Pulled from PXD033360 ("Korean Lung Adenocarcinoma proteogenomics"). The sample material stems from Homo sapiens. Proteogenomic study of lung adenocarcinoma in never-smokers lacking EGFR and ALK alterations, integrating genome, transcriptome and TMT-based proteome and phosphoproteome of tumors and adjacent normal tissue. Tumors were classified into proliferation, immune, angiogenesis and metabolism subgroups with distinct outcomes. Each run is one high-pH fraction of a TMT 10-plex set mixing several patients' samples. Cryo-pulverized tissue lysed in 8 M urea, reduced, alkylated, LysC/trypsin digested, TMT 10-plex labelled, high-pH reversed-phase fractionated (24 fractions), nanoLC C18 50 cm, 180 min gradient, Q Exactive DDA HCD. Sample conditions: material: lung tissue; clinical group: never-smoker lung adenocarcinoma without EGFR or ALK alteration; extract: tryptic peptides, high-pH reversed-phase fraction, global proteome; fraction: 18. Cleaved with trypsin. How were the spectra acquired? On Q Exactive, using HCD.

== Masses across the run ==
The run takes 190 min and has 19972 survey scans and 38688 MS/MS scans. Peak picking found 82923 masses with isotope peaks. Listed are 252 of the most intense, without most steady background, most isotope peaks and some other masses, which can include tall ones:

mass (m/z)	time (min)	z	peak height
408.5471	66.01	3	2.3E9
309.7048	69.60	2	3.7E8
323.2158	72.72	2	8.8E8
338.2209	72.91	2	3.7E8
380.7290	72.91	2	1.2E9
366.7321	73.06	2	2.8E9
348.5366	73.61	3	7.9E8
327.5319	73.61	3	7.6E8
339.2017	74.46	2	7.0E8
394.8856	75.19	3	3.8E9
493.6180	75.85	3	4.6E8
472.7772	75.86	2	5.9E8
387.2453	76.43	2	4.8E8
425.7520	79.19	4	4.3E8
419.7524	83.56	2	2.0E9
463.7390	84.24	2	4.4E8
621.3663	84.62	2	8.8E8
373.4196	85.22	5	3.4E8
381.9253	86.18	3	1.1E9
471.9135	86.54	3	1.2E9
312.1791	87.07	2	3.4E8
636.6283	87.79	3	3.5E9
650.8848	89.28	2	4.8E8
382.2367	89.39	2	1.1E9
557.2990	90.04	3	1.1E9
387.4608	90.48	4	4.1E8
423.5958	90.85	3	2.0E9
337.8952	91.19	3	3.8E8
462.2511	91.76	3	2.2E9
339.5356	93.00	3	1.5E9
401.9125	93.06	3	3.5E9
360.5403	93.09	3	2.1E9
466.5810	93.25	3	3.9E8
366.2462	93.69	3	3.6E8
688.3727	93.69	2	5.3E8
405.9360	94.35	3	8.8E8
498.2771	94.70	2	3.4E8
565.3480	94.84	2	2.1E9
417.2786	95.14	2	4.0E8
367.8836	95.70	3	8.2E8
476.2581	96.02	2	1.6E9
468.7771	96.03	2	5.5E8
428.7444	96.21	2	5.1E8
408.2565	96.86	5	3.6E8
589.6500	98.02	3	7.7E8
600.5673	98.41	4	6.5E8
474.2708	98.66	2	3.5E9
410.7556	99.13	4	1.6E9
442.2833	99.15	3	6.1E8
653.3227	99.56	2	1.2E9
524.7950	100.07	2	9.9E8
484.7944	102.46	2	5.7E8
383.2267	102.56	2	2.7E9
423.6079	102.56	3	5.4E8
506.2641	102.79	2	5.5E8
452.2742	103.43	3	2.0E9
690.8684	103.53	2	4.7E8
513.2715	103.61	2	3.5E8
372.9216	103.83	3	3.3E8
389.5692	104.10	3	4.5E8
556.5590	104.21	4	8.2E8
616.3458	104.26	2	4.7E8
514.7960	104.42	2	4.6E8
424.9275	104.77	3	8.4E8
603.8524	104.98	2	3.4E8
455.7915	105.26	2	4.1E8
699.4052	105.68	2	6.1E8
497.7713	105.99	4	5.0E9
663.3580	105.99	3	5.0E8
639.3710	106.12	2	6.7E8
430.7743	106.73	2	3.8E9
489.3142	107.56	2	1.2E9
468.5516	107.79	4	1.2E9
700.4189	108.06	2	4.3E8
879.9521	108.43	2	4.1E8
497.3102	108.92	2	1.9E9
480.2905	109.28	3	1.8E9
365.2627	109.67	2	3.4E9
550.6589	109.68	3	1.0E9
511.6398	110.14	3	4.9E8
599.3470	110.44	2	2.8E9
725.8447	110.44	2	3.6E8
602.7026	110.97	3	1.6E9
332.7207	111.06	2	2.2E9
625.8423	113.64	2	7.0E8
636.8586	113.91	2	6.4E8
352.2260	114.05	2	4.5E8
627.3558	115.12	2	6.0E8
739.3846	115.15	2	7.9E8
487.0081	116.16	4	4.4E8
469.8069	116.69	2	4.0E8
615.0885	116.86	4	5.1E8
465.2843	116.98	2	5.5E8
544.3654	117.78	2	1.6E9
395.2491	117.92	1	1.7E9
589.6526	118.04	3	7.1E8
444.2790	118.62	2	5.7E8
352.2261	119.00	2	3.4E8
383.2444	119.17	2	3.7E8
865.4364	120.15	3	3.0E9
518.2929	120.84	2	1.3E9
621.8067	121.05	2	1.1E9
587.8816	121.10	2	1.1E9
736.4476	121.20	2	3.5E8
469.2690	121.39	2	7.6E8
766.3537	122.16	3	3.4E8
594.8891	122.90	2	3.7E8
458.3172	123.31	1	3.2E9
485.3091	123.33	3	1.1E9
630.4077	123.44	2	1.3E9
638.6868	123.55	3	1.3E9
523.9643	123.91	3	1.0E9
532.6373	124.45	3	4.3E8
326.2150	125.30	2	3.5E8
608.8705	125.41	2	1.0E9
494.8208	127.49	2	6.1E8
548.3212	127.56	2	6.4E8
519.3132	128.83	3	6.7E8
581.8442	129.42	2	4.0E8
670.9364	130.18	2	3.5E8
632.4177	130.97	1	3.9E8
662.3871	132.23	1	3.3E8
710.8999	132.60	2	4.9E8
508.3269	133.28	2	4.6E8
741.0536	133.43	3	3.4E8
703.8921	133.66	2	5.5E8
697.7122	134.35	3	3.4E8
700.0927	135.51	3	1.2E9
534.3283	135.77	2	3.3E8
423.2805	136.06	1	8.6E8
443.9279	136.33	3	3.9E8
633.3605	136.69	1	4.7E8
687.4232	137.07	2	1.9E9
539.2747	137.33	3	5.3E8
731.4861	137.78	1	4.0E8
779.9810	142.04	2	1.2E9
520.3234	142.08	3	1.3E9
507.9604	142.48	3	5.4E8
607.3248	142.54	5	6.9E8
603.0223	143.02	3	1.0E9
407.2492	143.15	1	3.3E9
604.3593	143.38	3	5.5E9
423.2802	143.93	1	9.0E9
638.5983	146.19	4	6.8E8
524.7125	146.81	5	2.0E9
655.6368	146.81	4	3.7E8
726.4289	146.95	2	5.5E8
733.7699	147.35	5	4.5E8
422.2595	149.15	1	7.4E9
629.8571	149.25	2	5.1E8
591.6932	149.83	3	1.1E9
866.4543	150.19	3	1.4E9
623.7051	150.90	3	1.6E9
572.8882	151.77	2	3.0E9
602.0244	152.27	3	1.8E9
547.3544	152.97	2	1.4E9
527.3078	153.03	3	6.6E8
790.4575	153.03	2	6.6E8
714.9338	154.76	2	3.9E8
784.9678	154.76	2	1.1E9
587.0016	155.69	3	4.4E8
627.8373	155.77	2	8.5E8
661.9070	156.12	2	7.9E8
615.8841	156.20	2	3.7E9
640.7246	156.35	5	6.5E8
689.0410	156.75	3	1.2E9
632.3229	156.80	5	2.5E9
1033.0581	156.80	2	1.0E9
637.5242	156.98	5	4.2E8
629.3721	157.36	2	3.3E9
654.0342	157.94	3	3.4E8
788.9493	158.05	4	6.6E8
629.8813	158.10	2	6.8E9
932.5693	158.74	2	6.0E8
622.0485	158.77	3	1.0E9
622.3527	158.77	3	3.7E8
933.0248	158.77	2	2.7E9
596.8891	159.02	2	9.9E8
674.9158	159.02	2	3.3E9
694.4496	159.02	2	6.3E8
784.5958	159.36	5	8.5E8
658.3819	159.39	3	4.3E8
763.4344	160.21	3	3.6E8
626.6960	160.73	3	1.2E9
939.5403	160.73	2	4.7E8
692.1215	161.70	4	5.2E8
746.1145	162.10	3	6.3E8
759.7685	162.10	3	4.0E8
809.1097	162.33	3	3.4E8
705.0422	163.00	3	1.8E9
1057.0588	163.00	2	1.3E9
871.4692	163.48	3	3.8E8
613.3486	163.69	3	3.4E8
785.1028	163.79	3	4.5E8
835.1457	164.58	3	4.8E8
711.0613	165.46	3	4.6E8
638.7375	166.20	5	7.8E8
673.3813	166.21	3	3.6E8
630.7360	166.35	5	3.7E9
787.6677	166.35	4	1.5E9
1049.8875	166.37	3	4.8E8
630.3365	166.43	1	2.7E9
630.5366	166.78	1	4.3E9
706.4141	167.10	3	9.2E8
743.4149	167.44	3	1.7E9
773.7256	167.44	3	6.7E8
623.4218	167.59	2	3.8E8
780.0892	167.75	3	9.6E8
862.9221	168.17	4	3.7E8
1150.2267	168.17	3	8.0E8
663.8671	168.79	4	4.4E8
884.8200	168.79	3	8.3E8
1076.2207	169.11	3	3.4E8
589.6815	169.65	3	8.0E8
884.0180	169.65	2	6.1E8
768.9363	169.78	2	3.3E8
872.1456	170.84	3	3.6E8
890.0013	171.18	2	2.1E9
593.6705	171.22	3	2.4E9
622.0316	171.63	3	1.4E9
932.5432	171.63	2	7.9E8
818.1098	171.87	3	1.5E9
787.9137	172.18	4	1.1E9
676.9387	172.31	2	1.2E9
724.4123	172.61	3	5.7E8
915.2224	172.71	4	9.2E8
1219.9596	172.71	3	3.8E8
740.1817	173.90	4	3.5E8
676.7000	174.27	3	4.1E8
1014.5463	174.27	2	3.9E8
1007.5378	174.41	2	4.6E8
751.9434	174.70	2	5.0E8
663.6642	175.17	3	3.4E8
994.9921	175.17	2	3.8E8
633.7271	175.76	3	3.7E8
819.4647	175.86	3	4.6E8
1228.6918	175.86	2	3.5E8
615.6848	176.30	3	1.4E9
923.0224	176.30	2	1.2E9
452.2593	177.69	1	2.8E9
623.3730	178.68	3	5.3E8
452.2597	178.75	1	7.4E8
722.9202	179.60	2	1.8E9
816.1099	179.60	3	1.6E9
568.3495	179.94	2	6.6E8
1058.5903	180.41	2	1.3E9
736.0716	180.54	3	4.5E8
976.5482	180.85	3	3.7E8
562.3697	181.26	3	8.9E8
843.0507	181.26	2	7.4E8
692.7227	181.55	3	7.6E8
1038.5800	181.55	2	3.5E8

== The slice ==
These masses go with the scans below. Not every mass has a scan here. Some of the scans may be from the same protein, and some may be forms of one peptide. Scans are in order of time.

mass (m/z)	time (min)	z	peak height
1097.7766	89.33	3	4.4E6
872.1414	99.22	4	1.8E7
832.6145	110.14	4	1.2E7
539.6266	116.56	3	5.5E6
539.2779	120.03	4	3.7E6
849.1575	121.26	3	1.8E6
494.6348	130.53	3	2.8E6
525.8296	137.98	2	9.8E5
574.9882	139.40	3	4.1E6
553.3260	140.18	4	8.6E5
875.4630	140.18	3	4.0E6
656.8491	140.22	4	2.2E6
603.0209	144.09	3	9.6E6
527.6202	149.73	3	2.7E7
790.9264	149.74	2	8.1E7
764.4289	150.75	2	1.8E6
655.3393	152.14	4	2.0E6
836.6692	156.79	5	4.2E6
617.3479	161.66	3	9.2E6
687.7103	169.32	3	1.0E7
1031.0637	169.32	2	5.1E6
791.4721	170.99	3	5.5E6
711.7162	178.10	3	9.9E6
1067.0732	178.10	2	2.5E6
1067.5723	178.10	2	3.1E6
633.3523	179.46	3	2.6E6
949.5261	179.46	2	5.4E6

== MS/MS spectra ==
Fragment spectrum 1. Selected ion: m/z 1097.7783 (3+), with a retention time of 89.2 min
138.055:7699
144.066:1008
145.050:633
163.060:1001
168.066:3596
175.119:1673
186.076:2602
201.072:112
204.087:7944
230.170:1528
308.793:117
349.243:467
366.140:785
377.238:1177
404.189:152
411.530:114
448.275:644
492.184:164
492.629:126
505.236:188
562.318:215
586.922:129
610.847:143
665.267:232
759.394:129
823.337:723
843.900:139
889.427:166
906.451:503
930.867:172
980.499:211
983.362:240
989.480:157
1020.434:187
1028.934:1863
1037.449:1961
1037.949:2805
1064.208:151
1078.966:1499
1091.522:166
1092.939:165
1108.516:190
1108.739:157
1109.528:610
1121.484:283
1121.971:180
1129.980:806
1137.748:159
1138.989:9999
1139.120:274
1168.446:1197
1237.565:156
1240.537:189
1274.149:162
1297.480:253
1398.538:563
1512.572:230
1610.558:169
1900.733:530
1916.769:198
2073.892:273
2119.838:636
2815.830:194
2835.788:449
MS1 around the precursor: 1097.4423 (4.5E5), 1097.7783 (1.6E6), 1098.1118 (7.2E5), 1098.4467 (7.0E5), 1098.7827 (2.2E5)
Suggested sequence: [TMT6plex]-FAN[Glycan:HexNAc2Hex5]NTEGQC[Carbamidomethyl]GTC[Carbamidomethyl]TNDR selected as M+1
Probability correct: 90%
Fragment assignments: 138.055 [ox HexNAc fragment]; 144.066 [ox HexNAc fragment]; 168.066 [ox HexNAc-2H2O]; 175.119 [y1]; 186.076 [ox HexNAc-H2O]; 204.087 [ox HexNAc]; 230.170 [whole tag]; 349.243 [a1]; 366.140 [ox HexHexNAc]; 377.238 [b1]; 404.189 [y3]; 448.275 [b2]; 492.184 [y8++]; 505.236 [y4]; 562.318 [b3]; 665.267 [y5]; 759.394 [b5-H2O]; 823.337 [y7]; 889.427 [b6-NH3]; 906.451 [b6]; 983.362 [y8]; 1037.449 [Y0++]; 1037.949 [Y0++ isotope]; 1091.522 [b8]; 1138.989 [Y1++]; 1168.446 [y10]; 1240.537 [Y2++]; 1297.480 [y11]; 1398.538 [y12]; 1512.572 [y13]; 2073.892 [Y0]

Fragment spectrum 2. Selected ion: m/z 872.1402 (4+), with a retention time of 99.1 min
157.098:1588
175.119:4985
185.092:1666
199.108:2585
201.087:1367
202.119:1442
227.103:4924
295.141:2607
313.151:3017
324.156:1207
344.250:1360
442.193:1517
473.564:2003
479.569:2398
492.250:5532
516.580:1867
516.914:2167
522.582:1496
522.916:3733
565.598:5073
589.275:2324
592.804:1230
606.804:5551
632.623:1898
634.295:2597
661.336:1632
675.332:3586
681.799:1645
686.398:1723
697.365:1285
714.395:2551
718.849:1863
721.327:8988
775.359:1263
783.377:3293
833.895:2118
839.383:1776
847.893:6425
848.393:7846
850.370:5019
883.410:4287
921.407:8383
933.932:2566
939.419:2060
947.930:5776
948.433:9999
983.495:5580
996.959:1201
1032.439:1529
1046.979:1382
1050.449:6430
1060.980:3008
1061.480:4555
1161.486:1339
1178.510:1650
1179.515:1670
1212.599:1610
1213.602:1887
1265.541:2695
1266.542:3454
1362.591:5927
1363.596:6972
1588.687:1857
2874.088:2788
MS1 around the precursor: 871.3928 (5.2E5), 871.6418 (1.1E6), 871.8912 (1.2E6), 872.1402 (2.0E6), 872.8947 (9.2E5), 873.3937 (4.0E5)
Suggested sequence: [TMT6plex]-RC[Carbamidomethyl]PAPGDTQHSEEAEPEPSQEAESGSWER selected as M+3
Probability correct: 99%
Fragment assignments: 157.098 [int PS-CO]; 175.119 [y1]; 185.092 [int PS]; 199.108 [int EP-CO]; 201.087 [int EA]; 227.103 [int EP]; 295.141 [int PSQ-H2O]; 313.151 [int PSQ]; 324.156 [int PEP]; 442.193 [int EPSQ]; 479.569 [b11+++]; 492.250 [b7++]; 522.582 [b12+++]; 522.916 [b12+++ isotope]; 565.598 [b13+++]; 589.275 [b14+++]; 606.804 [b9++]; 634.295 [y5]; 675.332 [b10++]; 681.799 [y12++]; 686.398 [a4]; 697.365 [b4-NH3]; 714.395 [b4]; 718.849 [b11++]; 721.327 [y6]; 783.377 [b12++]; 839.383 [b13-NH3++]; 847.893 [b13++]; 848.393 [b13++ isotope]; 850.370 [y7]; 883.410 [b14++]; 921.407 [y8]; 939.419 [b15-NH3++]; 947.930 [b15++]; 948.433 [b15++ isotope]; 983.495 [b7]; 1032.439 [y9-H2O]; 1050.449 [y9]; 1060.980 [b17++]; 1061.480 [b17++ isotope]; 1161.486 [y10-NH3]; 1178.510 [y10]; 1179.515 [y10 isotope]; 1212.599 [b9]; 1213.602 [b9 isotope]; 1265.541 [y11]; 1266.542 [y11 isotope]; 1362.591 [y12]; 1363.596 [y12 isotope]; 1588.687 [y14]

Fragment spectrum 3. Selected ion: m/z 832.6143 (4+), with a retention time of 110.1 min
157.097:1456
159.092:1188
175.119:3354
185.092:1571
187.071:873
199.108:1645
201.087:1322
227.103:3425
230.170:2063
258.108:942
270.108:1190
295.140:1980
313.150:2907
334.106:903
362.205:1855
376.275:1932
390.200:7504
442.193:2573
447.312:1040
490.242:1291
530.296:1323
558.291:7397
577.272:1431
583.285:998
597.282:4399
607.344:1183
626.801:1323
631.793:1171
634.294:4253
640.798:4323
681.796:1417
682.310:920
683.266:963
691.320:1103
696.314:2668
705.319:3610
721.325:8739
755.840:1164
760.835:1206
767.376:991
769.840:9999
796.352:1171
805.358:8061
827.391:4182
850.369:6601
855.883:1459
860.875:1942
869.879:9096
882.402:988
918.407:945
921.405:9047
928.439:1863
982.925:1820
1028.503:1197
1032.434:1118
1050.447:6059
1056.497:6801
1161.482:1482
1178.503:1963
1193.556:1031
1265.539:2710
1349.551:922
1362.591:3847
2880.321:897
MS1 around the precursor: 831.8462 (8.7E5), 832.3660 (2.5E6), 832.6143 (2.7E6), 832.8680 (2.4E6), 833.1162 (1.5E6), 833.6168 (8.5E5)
Suggested sequence: [TMT6plex]-C[Carbamidomethyl]PAPGDTQHSEEAEPEPSQEAESGSWER selected as M+1
Probability correct: 99%
Fragment assignments: 157.097 [int PS-CO]; 159.092 [immonium W]; 175.119 [y1]; 185.092 [int PS]; 199.108 [int EP-CO]; 201.087 [int EA]; 227.103 [int EP]; 230.170 [whole tag]; 258.108 [int QE]; 270.108 [int PGD]; 295.140 [int PSQ-H2O]; 313.150 [int PSQ]; 362.205 [a1]; 390.200 [b1]; 442.193 [int EPSQ]; 490.242 [y3]; 530.296 [a3]; 558.291 [b3]; 577.272 [y4]; 597.282 [b9++]; 631.793 [b10-H2O++]; 634.294 [y5]; 640.798 [b10++]; 681.796 [y12++]; 696.314 [b11-H2O++]; 705.319 [b11++]; 721.325 [y6]; 760.835 [b12-H2O++]; 769.840 [b12++]; 796.352 [b13-H2O++]; 805.358 [b13++]; 827.391 [b6]; 850.369 [y7]; 860.875 [b14-H2O++]; 869.879 [b14++]; 918.407 [b15++]; 921.405 [y8]; 928.439 [b7]; 982.925 [b16++]; 1028.503 [a8]; 1032.434 [y9-H2O]; 1050.447 [y9]; 1056.497 [b8]; 1161.482 [y10-NH3]; 1178.503 [y10]; 1193.556 [b9]; 1265.539 [y11]; 1362.591 [y12]

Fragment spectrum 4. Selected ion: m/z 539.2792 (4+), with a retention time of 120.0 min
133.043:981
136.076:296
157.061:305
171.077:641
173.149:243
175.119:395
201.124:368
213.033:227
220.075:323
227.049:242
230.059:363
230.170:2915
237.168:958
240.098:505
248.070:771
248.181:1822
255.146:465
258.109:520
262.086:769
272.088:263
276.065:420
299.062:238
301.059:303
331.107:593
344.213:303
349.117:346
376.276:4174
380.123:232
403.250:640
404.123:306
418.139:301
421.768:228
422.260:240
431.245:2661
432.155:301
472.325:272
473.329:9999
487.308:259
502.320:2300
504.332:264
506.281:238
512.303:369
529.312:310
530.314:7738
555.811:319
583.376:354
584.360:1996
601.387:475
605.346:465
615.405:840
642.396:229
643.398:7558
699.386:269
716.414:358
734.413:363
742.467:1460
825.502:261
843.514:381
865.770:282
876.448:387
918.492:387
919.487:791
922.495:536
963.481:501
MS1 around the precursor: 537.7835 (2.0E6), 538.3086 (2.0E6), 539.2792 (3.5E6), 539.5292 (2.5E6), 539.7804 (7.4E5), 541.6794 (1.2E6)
Suggested sequence: [TMT6plex]-GGSVLVTC[Carbamidomethyl]STSC[Carbamidomethyl]DQPK[TMT6plex]
Probability correct: 99%
Fragment assignments: 133.043 [immonium C(cam)]; 201.124 [int VT]; 220.075 [int C[Carbamidomethyl]S-CO]; 230.059 [int C[Carbamidomethyl]S-H2O]; 230.170 [whole tag]; 237.168 [y2++]; 248.070 [int C[Carbamidomethyl]S]; 262.086 [int TC[Carbamidomethyl]]; 276.065 [int C[Carbamidomethyl]D]; 331.107 [int TC[Carbamidomethyl]S-H2O]; 344.213 [b2]; 349.117 [int TC[Carbamidomethyl]S]; 376.276 [y1]; 403.250 [a3]; 404.123 [int C[Carbamidomethyl]DQ]; 431.245 [b3]; 473.329 [y2]; 502.320 [a4]; 512.303 [b4-H2O]; 530.314 [b4]; 583.376 [y3-H2O]; 584.360 [y3-NH3]; 601.387 [y3]; 615.405 [a5]; 643.398 [b5]; 699.386 [y4-NH3]; 716.414 [y4]; 742.467 [b6]; 825.502 [b7-H2O]; 843.514 [b7]; 876.448 [y5]; 963.481 [y6]

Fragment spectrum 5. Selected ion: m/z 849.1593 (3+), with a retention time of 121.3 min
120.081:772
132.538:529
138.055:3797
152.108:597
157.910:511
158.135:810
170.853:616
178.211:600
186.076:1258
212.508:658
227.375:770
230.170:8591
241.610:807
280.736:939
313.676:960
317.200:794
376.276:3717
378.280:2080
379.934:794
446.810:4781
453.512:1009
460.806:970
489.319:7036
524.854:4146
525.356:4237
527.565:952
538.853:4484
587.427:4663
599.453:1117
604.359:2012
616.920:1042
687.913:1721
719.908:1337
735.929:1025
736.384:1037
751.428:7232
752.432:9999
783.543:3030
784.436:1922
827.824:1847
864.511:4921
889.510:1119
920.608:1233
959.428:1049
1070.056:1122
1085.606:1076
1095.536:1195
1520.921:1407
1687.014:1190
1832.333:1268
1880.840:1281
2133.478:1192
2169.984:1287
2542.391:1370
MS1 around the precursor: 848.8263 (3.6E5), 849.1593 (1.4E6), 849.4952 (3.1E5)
Suggested sequence: [TMT6plex]-K[TMT6plex]PVHGVM[Oxidation]TNEIIFNNK[TMT6plex] selected as M+1
Probability correct: 99%
Fragment assignments: 120.081 [immonium F]; 230.170 [whole tag]; 376.276 [y1]; 460.806 [b4++]; 489.319 [b5++]; 538.853 [b6++]; 587.427 [b1]; 604.359 [y3]; 719.908 [b9++]; 751.428 [y4]; 752.432 [y4 isotope]; 783.543 [b3]; 784.436 [b10++]; 864.511 [y5]; 920.608 [b4]

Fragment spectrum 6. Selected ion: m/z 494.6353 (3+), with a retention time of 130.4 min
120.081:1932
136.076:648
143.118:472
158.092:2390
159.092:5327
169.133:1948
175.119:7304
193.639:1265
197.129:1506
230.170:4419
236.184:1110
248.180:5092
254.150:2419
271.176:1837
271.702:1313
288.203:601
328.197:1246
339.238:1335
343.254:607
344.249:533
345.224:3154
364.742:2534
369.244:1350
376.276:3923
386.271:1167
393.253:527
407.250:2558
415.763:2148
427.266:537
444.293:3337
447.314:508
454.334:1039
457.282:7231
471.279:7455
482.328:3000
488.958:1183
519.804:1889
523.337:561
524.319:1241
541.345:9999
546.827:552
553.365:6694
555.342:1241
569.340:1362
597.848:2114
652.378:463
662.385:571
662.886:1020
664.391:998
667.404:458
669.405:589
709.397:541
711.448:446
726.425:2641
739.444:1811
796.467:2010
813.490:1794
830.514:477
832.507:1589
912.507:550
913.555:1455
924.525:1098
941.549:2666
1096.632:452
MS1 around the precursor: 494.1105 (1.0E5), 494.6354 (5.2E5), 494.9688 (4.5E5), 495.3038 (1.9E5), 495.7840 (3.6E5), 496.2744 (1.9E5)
Suggested sequence: [TMT6plex]-RLAWGQPVGLR
Probability correct: 99%
Fragment assignments: 158.092 [y1-NH3]; 159.092 [immonium W]; 169.133 [int PV-CO]; 175.119 [y1]; 193.639 [b1++]; 197.129 [int PV]; 230.170 [whole tag]; 254.150 [int PVG]; 271.176 [y5++]; 288.203 [y2]; 328.197 [y3-NH3]; 345.224 [y3]; 386.271 [b1]; 407.250 [b5++]; 427.266 [y4-NH3]; 444.293 [y4]; 471.279 [b6++]; 482.328 [b2-NH3]; 488.958 [p-NH3+++]; 519.804 [b7++]; 524.319 [y5-NH3]; 541.345 [y5]; 553.365 [b3-NH3]; 569.340 [b8++]; 597.848 [b9++]; 652.378 [y6-NH3]; 669.405 [y6]; 709.397 [y7-NH3]; 726.425 [y7]; 739.444 [b4-NH3]; 796.467 [b5-NH3]; 813.490 [b5]; 912.507 [y8]; 913.555 [a6]; 924.525 [b6-NH3]; 941.549 [b6]; 1096.632 [y10]

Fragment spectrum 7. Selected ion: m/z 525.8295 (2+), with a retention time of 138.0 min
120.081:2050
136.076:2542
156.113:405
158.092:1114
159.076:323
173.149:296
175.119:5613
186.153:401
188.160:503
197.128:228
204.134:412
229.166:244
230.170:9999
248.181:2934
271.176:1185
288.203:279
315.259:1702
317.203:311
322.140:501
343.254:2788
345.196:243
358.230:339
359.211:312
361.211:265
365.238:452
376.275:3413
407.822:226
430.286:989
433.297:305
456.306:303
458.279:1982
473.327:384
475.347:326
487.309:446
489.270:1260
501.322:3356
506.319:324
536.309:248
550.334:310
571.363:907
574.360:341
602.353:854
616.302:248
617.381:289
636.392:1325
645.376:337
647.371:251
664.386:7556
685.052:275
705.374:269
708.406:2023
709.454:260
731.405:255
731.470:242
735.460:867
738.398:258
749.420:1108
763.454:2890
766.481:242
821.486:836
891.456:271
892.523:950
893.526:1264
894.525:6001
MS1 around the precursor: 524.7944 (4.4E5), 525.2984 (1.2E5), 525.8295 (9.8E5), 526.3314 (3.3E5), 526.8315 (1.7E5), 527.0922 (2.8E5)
Suggested sequence: [TMT6plex]-LSAYVIR
Probability correct: 80%
Other candidates: [TMT6plex]-LSAYVLR, 15%
Fragment assignments, taking the likeliest candidate: 136.076 [immonium Y]; 158.092 [y1-NH3]; 159.076 [int SA]; 175.119 [y1]; 230.170 [whole tag]; 271.176 [y2-NH3]; 288.203 [y2]; 315.259 [a1]; 322.140 [int SAY]; 343.254 [b1]; 430.286 [b2]; 473.327 [a3]; 501.322 [b3]; 550.334 [y4]; 636.392 [a4]; 664.386 [b4]; 708.406 [y6]; 735.460 [a5]; 763.454 [b5]

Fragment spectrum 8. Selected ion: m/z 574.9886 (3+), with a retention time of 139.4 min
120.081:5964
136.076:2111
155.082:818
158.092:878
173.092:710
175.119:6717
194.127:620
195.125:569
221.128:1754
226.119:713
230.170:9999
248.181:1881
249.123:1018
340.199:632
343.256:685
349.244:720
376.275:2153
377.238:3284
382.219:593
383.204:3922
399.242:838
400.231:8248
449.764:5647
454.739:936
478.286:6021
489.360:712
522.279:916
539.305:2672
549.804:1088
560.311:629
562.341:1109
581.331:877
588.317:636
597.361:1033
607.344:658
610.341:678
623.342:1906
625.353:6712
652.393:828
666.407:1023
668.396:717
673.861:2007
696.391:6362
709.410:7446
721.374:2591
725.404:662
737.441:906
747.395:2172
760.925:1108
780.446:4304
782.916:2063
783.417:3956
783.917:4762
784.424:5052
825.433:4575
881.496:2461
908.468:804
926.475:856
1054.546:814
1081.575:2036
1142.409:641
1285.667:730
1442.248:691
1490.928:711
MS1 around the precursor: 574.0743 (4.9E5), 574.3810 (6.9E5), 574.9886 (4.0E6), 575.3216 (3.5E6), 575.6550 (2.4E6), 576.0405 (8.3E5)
Suggested sequence: [TMT6plex]-FTFAETAGLRPGAR
Probability correct: 99%
Fragment assignments: 120.081 [immonium F]; 155.082 [int PG]; 158.092 [y1-NH3]; 173.092 [int TA]; 175.119 [y1]; 221.128 [int TF-CO]; 226.119 [int PGA]; 230.170 [whole tag]; 249.123 [int TF]; 349.244 [a1]; 377.238 [b1]; 382.219 [y4-H2O]; 383.204 [y4-NH3]; 399.242 [y8++]; 400.231 [y4]; 449.764 [y9++]; 478.286 [b2]; 539.305 [y5-NH3]; 549.804 [y11++]; 597.361 [a3]; 607.344 [b3-H2O]; 623.342 [y12++]; 625.353 [b3]; 652.393 [y6-NH3]; 668.396 [a4]; 673.861 [y13++]; 696.391 [b4]; 709.410 [y7-NH3]; 780.446 [y8-NH3]; 825.433 [b5]; 881.496 [y9-NH3]; 908.468 [b6-H2O]; 926.475 [b6]; 1054.546 [b8]; 1081.575 [y11-NH3]

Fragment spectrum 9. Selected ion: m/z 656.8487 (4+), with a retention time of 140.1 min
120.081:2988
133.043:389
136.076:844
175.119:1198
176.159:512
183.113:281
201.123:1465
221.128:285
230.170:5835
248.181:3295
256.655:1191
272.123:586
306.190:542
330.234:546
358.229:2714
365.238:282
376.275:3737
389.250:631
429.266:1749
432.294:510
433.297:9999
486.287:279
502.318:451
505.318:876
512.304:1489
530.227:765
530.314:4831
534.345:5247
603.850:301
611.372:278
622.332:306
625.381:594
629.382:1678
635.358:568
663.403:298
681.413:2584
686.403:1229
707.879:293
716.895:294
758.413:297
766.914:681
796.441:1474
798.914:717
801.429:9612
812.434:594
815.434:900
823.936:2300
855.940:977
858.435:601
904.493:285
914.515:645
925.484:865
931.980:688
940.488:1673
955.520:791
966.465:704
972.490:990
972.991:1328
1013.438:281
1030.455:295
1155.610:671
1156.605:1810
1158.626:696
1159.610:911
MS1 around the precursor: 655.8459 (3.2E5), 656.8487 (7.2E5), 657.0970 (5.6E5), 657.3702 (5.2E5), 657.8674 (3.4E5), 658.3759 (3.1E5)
Suggested sequence: [TMT6plex]-QATVGDINTERPGM[Oxidation]LDFTGK[TMT6plex]
Probability correct: 98%
Fragment assignments: 120.081 [immonium F]; 183.113 [int TV-H2O]; 201.123 [int TV]; 230.170 [whole tag]; 272.123 [int VGD]; 330.234 [a1]; 358.229 [b1]; 376.275 [y1]; 429.266 [b2]; 433.297 [y2]; 502.318 [a3]; 512.304 [b3-H2O]; 530.227 [int PGM[Oxidation]LD]; 530.314 [b3]; 534.345 [y3]; 611.372 [b4-H2O]; 629.382 [b4]; 663.403 [y4-H2O]; 681.413 [y4]; 686.403 [b5]; 707.879 [b11++]; 766.914 [y12-CH4SO++]; 796.441 [y5]; 798.914 [y12++]; 801.429 [b6]; 823.936 [y13-CH4SO++]; 855.940 [y13++]; 858.435 [b14++]; 914.515 [b7]; 972.490 [b16++]; 972.991 [b16++ isotope]

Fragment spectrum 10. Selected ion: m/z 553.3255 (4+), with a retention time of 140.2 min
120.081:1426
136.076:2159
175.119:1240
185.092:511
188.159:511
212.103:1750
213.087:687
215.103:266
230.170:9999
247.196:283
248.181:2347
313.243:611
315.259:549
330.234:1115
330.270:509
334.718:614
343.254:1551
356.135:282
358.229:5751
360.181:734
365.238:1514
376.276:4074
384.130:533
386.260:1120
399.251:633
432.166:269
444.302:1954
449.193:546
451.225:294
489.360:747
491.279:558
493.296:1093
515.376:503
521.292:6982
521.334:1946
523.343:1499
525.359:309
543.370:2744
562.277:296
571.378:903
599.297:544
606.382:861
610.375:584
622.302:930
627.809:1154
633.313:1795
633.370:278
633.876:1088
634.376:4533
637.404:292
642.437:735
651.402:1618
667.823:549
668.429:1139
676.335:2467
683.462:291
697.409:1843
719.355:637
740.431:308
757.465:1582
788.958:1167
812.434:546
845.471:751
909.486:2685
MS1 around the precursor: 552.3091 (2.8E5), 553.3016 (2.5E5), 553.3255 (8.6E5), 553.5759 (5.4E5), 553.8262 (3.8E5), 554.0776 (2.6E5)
Suggested sequence: [TMT6plex]-QYLPNVK[TMT6plex]PDSSFK[TMT6plex]
Probability correct: 99%
Fragment assignments: 120.081 [immonium F]; 136.076 [immonium Y]; 185.092 [int PD-CO]; 212.103 [int PN]; 213.087 [int PD]; 230.170 [whole tag]; 330.234 [a1]; 358.229 [b1]; 376.276 [y1]; 493.296 [a2]; 521.292 [b2]; 523.343 [y2]; 571.378 [int NVK[TMT6plex]]; 606.382 [a3]; 610.375 [y3]; 633.876 [y7++]; 634.376 [b3]; 651.402 [b7++]; 668.429 [int PNVK[TMT6plex]]; 697.409 [y4]; 740.431 [y9++]; 788.958 [y10++]; 812.434 [y5]; 845.471 [b5]; 909.486 [y6]

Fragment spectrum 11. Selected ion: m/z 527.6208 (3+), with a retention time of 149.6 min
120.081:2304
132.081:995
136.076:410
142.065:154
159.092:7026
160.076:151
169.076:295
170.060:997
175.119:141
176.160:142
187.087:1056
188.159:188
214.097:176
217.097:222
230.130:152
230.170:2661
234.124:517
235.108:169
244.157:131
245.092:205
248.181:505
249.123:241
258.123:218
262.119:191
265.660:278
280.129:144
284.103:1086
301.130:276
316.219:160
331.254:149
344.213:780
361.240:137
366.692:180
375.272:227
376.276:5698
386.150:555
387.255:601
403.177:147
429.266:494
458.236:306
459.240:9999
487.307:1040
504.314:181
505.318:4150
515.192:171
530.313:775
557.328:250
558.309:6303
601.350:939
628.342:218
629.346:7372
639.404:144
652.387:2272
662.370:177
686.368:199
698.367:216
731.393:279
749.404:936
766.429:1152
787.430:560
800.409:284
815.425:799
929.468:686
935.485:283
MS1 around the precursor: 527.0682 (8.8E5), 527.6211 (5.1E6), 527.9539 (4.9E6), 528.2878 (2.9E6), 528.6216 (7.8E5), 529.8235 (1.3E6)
Suggested sequence: [TMT6plex]-NDVAWNFEK[TMT6plex]
Probability correct: 99%
Fragment assignments: 120.081 [immonium F]; 159.092 [immonium W]; 230.130 [int AW-CO]; 230.170 [whole tag]; 234.124 [int NF-CO]; 244.157 [y2-H2O++]; 258.123 [int AW]; 262.119 [int NF]; 301.130 [int WN]; 316.219 [a1]; 344.213 [b1]; 376.276 [y1]; 459.240 [b2]; 487.307 [y2-H2O]; 505.318 [y2]; 530.313 [a3]; 558.309 [b3]; 601.350 [a4]; 629.346 [b4]; 652.387 [y3]; 749.404 [y4-NH3]; 766.429 [y4]; 787.430 [a5]; 815.425 [b5]; 929.468 [b6]; 935.485 [y5-NH3]

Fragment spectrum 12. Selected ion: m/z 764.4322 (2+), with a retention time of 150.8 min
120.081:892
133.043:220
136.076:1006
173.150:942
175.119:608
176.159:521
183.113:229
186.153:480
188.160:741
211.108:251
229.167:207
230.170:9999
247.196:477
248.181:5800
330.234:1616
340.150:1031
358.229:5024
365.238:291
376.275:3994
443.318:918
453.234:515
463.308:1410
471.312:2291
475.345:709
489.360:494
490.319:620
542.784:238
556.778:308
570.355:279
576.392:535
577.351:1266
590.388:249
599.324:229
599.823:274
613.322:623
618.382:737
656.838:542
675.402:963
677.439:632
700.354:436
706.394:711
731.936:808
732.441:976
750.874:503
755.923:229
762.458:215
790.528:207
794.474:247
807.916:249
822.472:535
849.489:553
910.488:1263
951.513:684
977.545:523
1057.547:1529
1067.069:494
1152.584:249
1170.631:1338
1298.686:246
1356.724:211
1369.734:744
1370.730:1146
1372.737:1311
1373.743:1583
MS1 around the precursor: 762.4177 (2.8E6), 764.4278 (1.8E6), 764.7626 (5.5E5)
Suggested sequence: [TMT6plex]-QIFGFESNK[TMT6plex]
Probability correct: 99%
Fragment assignments: 120.081 [immonium F]; 230.170 [whole tag]; 330.234 [a1]; 358.229 [b1]; 376.275 [y1]; 443.318 [a2]; 471.312 [b2]; 490.319 [y2]; 577.351 [y3]; 590.388 [a3]; 618.382 [b3]; 675.402 [b4]; 706.394 [y4]; 755.923 [p-NH3++]; 794.474 [a5]; 822.472 [b5]; 910.488 [y6]; 951.513 [b6]; 1057.547 [y7]; 1152.584 [b8]; 1170.631 [y8]

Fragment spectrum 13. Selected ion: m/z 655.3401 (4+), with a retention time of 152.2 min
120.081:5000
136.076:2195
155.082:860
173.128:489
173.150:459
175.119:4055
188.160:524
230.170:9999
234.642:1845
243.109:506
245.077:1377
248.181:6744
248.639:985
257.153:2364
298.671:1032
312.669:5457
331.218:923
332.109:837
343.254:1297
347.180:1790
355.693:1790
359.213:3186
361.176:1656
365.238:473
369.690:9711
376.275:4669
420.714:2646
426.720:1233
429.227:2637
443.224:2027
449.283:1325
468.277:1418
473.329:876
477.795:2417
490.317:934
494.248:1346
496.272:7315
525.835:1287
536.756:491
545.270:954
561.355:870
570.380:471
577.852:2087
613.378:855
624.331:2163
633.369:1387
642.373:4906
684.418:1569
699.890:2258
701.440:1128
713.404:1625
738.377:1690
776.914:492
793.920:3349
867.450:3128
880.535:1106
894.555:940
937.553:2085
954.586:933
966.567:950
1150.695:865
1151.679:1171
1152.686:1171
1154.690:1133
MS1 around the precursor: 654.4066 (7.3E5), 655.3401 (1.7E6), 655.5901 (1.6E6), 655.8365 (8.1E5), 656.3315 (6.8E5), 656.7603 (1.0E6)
Suggested sequence: [TMT6plex]-EHQNFFGMDESLGPVAVSLRR
Probability correct: 99%
Fragment assignments: 120.081 [immonium F]; 155.082 [int GP]; 175.119 [y1]; 230.170 [whole tag]; 243.109 [int QN]; 245.077 [int DE]; 248.639 [b2++]; 312.669 [b3++]; 331.218 [y2]; 332.109 [int DES]; 359.213 [b1]; 361.176 [b4-NH3++]; 369.690 [b4++]; 443.224 [b5++]; 449.283 [y8++]; 468.277 [a2]; 477.795 [y9++]; 496.272 [b2]; 536.756 [b7-NH3++]; 545.270 [b7++]; 577.852 [y11++]; 613.378 [y5-NH3]; 624.331 [b3]; 633.369 [y12-H2O++]; 642.373 [y12++]; 684.418 [y6-NH3]; 699.890 [y13++]; 701.440 [y6]; 738.377 [b4]; 793.920 [y15++]; 867.450 [y16++]; 880.535 [y8-NH3]; 937.553 [y9-NH3]; 954.586 [y9]; 1154.690 [y11]

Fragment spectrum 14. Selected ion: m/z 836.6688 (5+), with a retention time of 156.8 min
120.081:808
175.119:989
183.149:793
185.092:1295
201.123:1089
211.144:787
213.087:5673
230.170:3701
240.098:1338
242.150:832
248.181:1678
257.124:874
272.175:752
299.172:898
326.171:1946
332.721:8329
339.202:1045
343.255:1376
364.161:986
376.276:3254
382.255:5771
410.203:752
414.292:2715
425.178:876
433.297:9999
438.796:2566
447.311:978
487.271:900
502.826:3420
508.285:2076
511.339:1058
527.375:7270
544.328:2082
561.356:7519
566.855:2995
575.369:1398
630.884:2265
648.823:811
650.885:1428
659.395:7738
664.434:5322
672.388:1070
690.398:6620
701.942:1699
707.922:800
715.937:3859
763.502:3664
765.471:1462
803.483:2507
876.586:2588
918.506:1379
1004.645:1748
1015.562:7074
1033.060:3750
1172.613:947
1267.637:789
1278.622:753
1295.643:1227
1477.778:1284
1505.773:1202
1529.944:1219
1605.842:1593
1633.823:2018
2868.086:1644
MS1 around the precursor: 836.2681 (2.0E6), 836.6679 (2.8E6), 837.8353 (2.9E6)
Suggested sequence: [TMT6plex]-LALHVLQQQGLVPEHVESRPLYSPLQPDIEQGK[TMT6plex] selected as M+2
Probability correct: 95%
Fragment assignments: 183.149 [int PL-CO]; 185.092 [int SP]; 211.144 [int PL]; 213.087 [int PD]; 230.170 [whole tag]; 242.150 [int LQ]; 257.124 [int QQ]; 299.172 [int QGL]; 326.171 [int VPE]; 332.721 [b4++]; 339.202 [int PLQ]; 343.255 [b1]; 364.161 [int PEH]; 376.276 [y1]; 382.255 [b5++]; 414.292 [b2]; 433.297 [y2]; 438.796 [b6++]; 502.826 [b7++]; 508.285 [y7++]; 527.375 [b3]; 544.328 [y3-NH3]; 561.356 [y3]; 566.855 [b8++]; 630.884 [b9++]; 650.885 [b10-NH3++]; 659.395 [b10++]; 664.434 [b4]; 672.388 [y4-H2O]; 690.398 [y4]; 715.937 [b11++]; 763.502 [b5]; 765.471 [b12++]; 803.483 [y5]; 876.586 [b6]; 918.506 [y6]; 1004.645 [b7]; 1015.562 [y7]; 1529.944 [b12]

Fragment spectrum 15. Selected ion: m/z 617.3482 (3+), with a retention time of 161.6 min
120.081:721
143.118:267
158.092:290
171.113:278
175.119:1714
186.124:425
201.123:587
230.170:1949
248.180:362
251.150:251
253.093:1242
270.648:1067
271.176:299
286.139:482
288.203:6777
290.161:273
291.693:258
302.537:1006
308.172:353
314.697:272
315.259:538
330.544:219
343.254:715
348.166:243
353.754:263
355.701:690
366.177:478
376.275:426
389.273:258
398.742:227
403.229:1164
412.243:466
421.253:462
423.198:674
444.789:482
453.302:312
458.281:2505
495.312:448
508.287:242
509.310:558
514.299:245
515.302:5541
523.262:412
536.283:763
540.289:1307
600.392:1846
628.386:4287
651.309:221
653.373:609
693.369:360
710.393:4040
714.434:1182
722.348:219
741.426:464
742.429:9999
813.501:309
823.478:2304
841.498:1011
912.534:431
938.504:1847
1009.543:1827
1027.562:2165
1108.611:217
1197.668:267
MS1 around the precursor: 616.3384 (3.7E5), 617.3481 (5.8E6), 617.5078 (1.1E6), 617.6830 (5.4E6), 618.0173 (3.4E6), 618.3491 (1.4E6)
Suggested sequence: [TMT6plex]-IDGLNVADIGLHDLR
Probability correct: 99%
Fragment assignments: 143.118 [int GL-CO]; 158.092 [y1-NH3]; 171.113 [int GL]; 175.119 [y1]; 230.170 [whole tag]; 251.150 [int LH]; 253.093 [int HD]; 270.648 [y4++]; 271.176 [y2-NH3]; 286.139 [int DGL]; 288.203 [y2]; 308.172 [int GLH]; 315.259 [a1]; 343.254 [b1]; 355.701 [y6++]; 366.177 [int LHD]; 403.229 [y3]; 412.243 [y7++]; 421.253 [int IGLH]; 423.198 [int GLHD]; 458.281 [b2]; 515.302 [b3]; 523.262 [y4-NH3]; 540.289 [y4]; 600.392 [a4]; 628.386 [b4]; 653.373 [y5]; 693.369 [y6-NH3]; 710.393 [y6]; 714.434 [a5]; 742.429 [b5]; 813.501 [a6]; 823.478 [y7]; 841.498 [b6]; 912.534 [b7]; 938.504 [y8]; 1009.543 [y9]; 1027.562 [b8]; 1108.611 [y10]; 1197.668 [b10]

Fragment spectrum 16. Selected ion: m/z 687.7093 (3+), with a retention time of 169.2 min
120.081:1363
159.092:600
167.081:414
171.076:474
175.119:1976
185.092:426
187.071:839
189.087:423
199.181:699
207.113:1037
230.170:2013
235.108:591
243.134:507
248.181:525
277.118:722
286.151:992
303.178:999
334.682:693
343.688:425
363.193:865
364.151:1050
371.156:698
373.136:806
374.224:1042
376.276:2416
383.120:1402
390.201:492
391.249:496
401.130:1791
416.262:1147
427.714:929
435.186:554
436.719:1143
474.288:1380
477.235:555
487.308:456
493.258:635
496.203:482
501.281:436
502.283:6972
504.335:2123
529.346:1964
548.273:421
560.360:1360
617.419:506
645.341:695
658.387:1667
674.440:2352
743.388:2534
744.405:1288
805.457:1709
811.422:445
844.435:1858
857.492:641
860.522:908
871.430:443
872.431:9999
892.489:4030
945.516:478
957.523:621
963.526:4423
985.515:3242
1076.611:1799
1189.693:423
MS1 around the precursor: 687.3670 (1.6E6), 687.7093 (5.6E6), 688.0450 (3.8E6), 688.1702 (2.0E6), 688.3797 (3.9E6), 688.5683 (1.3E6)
Suggested sequence: [TMT6plex]-GSQPSGELLASFELIQR
Probability correct: 99%
Fragment assignments: 120.081 [immonium F]; 167.081 [int PS-H2O]; 175.119 [y1]; 185.092 [int PS]; 187.071 [int GE]; 207.113 [int SF-CO]; 230.170 [whole tag]; 235.108 [int SF]; 243.134 [int EL]; 277.118 [int FE]; 286.151 [y2-NH3]; 303.178 [y2]; 364.151 [int SFE]; 371.156 [int PSGE]; 374.224 [b2]; 390.201 [int FEL]; 416.262 [y3]; 435.186 [int ASFE]; 474.288 [a3]; 477.235 [int SFEL]; 502.283 [b3]; 529.346 [y4]; 658.387 [y5]; 743.388 [b6]; 805.457 [y6]; 844.435 [a7]; 872.431 [b7]; 892.489 [y7]; 945.516 [y8-H2O]; 957.523 [a8]; 963.526 [y8]; 985.515 [b8]; 1076.611 [y9]; 1189.693 [y10]

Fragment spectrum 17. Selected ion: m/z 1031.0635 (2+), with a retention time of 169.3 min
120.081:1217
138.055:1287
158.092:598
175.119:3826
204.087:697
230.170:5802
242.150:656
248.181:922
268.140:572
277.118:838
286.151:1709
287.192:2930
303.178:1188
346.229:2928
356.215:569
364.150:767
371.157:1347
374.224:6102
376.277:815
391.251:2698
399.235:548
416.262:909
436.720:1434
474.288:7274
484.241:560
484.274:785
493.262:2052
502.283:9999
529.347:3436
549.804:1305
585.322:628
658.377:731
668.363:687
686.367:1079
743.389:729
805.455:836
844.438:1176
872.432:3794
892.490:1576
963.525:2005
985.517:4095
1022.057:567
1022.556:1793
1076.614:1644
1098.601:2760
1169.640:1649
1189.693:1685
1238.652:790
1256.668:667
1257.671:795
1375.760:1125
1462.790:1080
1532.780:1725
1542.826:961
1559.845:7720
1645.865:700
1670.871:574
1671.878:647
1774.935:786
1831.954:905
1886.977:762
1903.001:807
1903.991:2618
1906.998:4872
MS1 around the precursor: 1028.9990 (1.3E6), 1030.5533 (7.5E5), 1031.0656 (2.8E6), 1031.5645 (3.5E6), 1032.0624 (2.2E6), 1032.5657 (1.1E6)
The same neutral mass as scan 16, at another charge and at about the same time. The peaks in common include that scan's y2, y3, y4, y6, y7, y8, y9 and y10.
Suggested sequence: [TMT6plex]-GSQPSGELLASFELIQR
Probability correct: 99%
Fragment assignments: 120.081 [immonium F]; 158.092 [y1-NH3]; 175.119 [y1]; 230.170 [whole tag]; 242.150 [int IQ]; 277.118 [int FE]; 286.151 [y2-NH3]; 287.192 [b1]; 303.178 [y2]; 346.229 [a2]; 356.215 [b2-H2O]; 364.150 [int SFE]; 371.157 [int PSGE]; 374.224 [b2]; 399.235 [y3-NH3]; 416.262 [y3]; 474.288 [a3]; 484.241 [int PSGEL]; 484.274 [b3-H2O]; 502.283 [b3]; 529.347 [y4]; 658.377 [a5]; 668.363 [b5-H2O]; 686.367 [b5]; 743.389 [b6]; 805.455 [y6]; 844.438 [a7]; 872.432 [b7]; 892.490 [y7]; 963.525 [y8]; 985.517 [b8]; 1022.057 [p-H2O++]; 1022.556 [p-NH3++]; 1076.614 [y9]; 1098.601 [b9]; 1169.640 [b10]; 1189.693 [y10]; 1238.652 [b11-H2O]; 1256.668 [b11]; 1257.671 [b11 isotope]; 1375.760 [y12]; 1462.790 [y13]; 1532.780 [b13]; 1542.826 [y14-NH3]; 1559.845 [y14]; 1645.865 [b14]; 1670.871 [y15-NH3]; 1671.878 [y15-NH3 isotope]; 1774.935 [y16]

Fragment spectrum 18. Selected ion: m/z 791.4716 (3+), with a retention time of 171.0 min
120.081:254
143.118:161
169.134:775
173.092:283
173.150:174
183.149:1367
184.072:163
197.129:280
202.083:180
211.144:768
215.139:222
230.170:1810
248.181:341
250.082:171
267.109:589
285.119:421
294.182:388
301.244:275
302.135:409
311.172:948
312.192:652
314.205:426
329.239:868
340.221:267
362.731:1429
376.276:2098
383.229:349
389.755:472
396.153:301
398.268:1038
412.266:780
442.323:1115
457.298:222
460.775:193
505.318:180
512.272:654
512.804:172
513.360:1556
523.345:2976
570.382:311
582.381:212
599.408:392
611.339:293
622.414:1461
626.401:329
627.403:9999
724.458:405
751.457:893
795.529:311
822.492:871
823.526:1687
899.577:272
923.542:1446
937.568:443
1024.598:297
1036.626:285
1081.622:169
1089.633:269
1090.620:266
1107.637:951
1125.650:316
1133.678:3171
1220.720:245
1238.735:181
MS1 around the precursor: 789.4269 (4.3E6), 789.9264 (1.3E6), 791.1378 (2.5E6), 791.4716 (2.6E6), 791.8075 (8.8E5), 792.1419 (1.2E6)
Suggested sequence: no reliable match

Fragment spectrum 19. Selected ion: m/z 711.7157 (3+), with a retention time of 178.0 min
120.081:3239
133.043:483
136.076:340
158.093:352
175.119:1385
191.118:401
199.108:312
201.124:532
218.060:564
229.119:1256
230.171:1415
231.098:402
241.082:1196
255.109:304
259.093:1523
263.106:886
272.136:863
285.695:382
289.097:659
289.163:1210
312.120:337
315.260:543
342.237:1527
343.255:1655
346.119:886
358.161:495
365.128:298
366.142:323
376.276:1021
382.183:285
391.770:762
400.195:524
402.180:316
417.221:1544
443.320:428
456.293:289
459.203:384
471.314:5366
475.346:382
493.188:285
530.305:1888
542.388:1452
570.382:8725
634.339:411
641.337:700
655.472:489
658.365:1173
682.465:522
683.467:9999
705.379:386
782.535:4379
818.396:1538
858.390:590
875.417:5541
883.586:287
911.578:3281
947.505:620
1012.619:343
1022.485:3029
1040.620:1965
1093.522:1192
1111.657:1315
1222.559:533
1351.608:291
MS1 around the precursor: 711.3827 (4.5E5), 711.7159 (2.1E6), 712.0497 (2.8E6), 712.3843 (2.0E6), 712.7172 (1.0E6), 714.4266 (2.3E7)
Suggested sequence: [TMT6plex]-LQVLVEEAFGC[Carbamidomethyl]QLQNR
Probability correct: 99%
Fragment assignments: 120.081 [immonium F]; 133.043 [immonium C(cam)]; 158.093 [y1-NH3]; 175.119 [y1]; 201.124 [int VE-CO]; 218.060 [int GC[Carbamidomethyl]]; 229.119 [int VE]; 230.171 [whole tag]; 231.098 [int EE-CO]; 241.082 [int EE-H2O]; 259.093 [int EE]; 272.136 [y2-NH3]; 289.097 [int C[Carbamidomethyl]Q]; 289.163 [y2]; 315.260 [a1]; 343.255 [b1]; 346.119 [int GC[Carbamidomethyl]Q]; 358.161 [int VEE]; 365.128 [int FGC[Carbamidomethyl]]; 400.195 [y3-NH3]; 402.180 [int C[Carbamidomethyl]QL]; 417.221 [y3]; 443.320 [a2]; 459.203 [int GC[Carbamidomethyl]QL]; 471.314 [b2]; 493.188 [int FGC[Carbamidomethyl]Q]; 530.305 [y4]; 542.388 [a3]; 570.382 [b3]; 641.337 [y5-NH3]; 655.472 [a4]; 658.365 [y5]; 683.467 [b4]; 782.535 [b5]; 818.396 [y6]; 858.390 [y7-NH3]; 875.417 [y7]; 883.586 [a6]; 911.578 [b6]; 1012.619 [a7]; 1022.485 [y8]; 1040.620 [b7]; 1093.522 [y9]; 1111.657 [b8]; 1222.559 [y10]; 1351.608 [y11]

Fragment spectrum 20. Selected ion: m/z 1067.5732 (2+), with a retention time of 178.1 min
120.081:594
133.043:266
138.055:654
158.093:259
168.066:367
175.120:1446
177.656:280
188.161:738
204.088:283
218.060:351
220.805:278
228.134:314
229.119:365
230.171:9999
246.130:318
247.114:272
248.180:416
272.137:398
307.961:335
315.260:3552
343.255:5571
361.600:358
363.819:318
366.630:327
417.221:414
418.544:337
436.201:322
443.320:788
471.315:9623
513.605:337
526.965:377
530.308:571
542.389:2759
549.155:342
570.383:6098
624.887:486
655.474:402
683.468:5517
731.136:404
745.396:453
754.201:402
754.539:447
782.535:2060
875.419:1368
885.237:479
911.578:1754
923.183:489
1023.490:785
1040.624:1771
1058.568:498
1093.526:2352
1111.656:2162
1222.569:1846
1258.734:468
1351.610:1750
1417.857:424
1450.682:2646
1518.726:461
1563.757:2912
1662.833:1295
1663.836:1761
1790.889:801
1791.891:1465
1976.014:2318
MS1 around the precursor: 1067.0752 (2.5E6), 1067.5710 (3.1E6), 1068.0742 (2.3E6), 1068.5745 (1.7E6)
Suggested sequence: [TMT6plex]-LQVLVEEAFGC[Carbamidomethyl]QLQNR selected as M+1
Probability correct: 99%
Fragment assignments: 120.081 [immonium F]; 133.043 [immonium C(cam)]; 158.093 [y1-NH3]; 175.120 [y1]; 218.060 [int GC[Carbamidomethyl]]; 228.134 [int QV]; 229.119 [int VE]; 230.171 [whole tag]; 272.137 [y2-NH3]; 315.260 [a1]; 343.255 [b1]; 417.221 [y3]; 443.320 [a2]; 471.315 [b2]; 530.308 [y4]; 542.389 [a3]; 570.383 [b3]; 655.474 [a4]; 683.468 [b4]; 754.539 [a5]; 782.535 [b5]; 875.419 [y7]; 911.578 [b6]; 1040.624 [b7]; 1058.568 [p-NH3++]; 1093.526 [y9]; 1111.656 [b8]; 1222.569 [y10]; 1258.734 [b9]; 1351.610 [y11]; 1450.682 [y12]; 1563.757 [y13]; 1662.833 [y14]; 1663.836 [y14 isotope]; 1790.889 [y15]; 1791.891 [y15 isotope]

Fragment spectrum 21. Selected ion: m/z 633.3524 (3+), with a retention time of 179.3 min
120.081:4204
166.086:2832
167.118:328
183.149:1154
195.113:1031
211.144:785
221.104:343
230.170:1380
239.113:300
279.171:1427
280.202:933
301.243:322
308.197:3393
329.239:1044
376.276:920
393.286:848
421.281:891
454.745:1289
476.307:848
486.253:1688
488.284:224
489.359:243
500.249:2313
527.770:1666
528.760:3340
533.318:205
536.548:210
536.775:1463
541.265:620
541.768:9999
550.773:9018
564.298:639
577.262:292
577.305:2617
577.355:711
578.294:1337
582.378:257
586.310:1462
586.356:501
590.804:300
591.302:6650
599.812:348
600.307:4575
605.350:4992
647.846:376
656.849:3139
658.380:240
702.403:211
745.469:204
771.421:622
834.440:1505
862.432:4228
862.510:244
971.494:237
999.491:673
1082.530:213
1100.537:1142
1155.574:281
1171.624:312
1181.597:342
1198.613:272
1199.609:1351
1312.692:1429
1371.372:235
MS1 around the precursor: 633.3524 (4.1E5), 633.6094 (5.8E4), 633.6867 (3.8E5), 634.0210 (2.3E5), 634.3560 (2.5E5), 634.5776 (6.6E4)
Suggested sequence: [TMT6plex]-VFEPC[Carbamidomethyl]HTVIPPLLF
Probability correct: 99%
Fragment assignments: 120.081 [immonium F]; 166.086 [y1]; 167.118 [int PP-CO]; 183.149 [int IP-CO]; 195.113 [int PP]; 211.144 [int IP]; 221.104 [int HT-H2O]; 230.170 [whole tag]; 239.113 [int HT]; 279.171 [y2]; 301.243 [a1]; 308.197 [int IPP]; 329.239 [b1]; 421.281 [int IPPL]; 476.307 [b2]; 500.249 [b6++]; 541.768 [b7-H2O++]; 550.773 [b7++]; 577.355 [a3]; 586.356 [y5]; 591.302 [b8-H2O++]; 600.307 [b8++]; 605.350 [b3]; 647.846 [b9-H2O++]; 656.849 [b9++]; 702.403 [b4]; 834.440 [a5]; 862.432 [b5]; 971.494 [a6]; 999.491 [b6]; 1082.530 [b7-H2O]; 1100.537 [b7]; 1181.597 [b8-H2O]; 1199.609 [b8]; 1312.692 [b9]

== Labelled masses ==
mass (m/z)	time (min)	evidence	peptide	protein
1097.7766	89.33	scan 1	[TMT6plex]-FAN[Glycan:HexNAc2Hex5]NTEGQC[Carbamidomethyl]GTC[Carbamidomethyl]TNDR selected as M+1	MUC5AC
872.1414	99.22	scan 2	[TMT6plex]-RC[Carbamidomethyl]PAPGDTQHSEEAEPEPSQEAESGSWER selected as M+3	MUC5AC
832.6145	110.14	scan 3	[TMT6plex]-C[Carbamidomethyl]PAPGDTQHSEEAEPEPSQEAESGSWER selected as M+1	MUC5AC
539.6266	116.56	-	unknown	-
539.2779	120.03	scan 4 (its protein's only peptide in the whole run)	[TMT6plex]-GGSVLVTC[Carbamidomethyl]STSC[Carbamidomethyl]DQPK[TMT6plex]	ICAM1 (rests on one peptide)
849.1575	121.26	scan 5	[TMT6plex]-K[TMT6plex]PVHGVM[Oxidation]TNEIIFNNK[TMT6plex] selected as M+1	MUC5AC
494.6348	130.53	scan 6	[TMT6plex]-RLAWGQPVGLR	QARS1
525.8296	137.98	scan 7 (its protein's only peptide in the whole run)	[TMT6plex]-LSAYVIR (I or L uncertain)	PNMA1 (or a close relative) (rests on one peptide)
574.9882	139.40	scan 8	[TMT6plex]-FTFAETAGLRPGAR	SIPA1
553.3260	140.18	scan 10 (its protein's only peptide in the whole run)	[TMT6plex]-QYLPNVK[TMT6plex]PDSSFK[TMT6plex]	EMC1 (rests on one peptide)
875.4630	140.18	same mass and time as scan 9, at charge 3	[TMT6plex]-QATVGDINTERPGM[Oxidation]LDFTGK[TMT6plex]	DBI
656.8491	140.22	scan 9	[TMT6plex]-QATVGDINTERPGM[Oxidation]LDFTGK[TMT6plex]	DBI
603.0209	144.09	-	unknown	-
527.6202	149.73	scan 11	[TMT6plex]-NDVAWNFEK[TMT6plex]	GPX1
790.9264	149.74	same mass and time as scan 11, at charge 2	[TMT6plex]-NDVAWNFEK[TMT6plex]	GPX1
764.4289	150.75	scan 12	[TMT6plex]-QIFGFESNK[TMT6plex]	DYSF
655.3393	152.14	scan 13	[TMT6plex]-EHQNFFGMDESLGPVAVSLRR	SIPA1
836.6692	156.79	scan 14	[TMT6plex]-LALHVLQQQGLVPEHVESRPLYSPLQPDIEQGK[TMT6plex] selected as M+2	DYSF
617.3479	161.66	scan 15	[TMT6plex]-IDGLNVADIGLHDLR	ABCC3
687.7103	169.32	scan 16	[TMT6plex]-GSQPSGELLASFELIQR	DYSF
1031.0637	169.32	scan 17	[TMT6plex]-GSQPSGELLASFELIQR	DYSF
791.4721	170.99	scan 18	unknown	-
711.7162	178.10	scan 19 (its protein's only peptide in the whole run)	[TMT6plex]-LQVLVEEAFGC[Carbamidomethyl]QLQNR	EARS2 (rests on one peptide)
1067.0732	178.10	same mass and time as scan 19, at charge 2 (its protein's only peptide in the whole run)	[TMT6plex]-LQVLVEEAFGC[Carbamidomethyl]QLQNR	EARS2 (rests on one peptide)
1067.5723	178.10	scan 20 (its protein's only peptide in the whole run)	[TMT6plex]-LQVLVEEAFGC[Carbamidomethyl]QLQNR selected as M+1	EARS2 (rests on one peptide)
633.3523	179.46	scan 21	[TMT6plex]-VFEPC[Carbamidomethyl]HTVIPPLLF	MUC5AC
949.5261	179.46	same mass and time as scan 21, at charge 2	[TMT6plex]-VFEPC[Carbamidomethyl]HTVIPPLLF	MUC5AC

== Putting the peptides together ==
- Scans 1, 2, 3, 5 and 21: 5 peptides of Mucin-5AC (MUC5AC, P98088). These scans cover residues 4993-5008, 5055-5070, 5154-5167 and 5618-5646 of its 5654 residues.
- Scans 8 and 13: 2 peptides of Signal-induced proliferation-associated protein 1 (SIPA1, Q96FS4). These scans cover residues 227-247 and 714-727 of its 1042 residues.
- Scans 12, 14, 16 and 17: 3 peptides of Dysferlin (DYSF, O75923). These scans cover residues 404-412, 1263-1279 and 1750-1782 of its 2080 residues.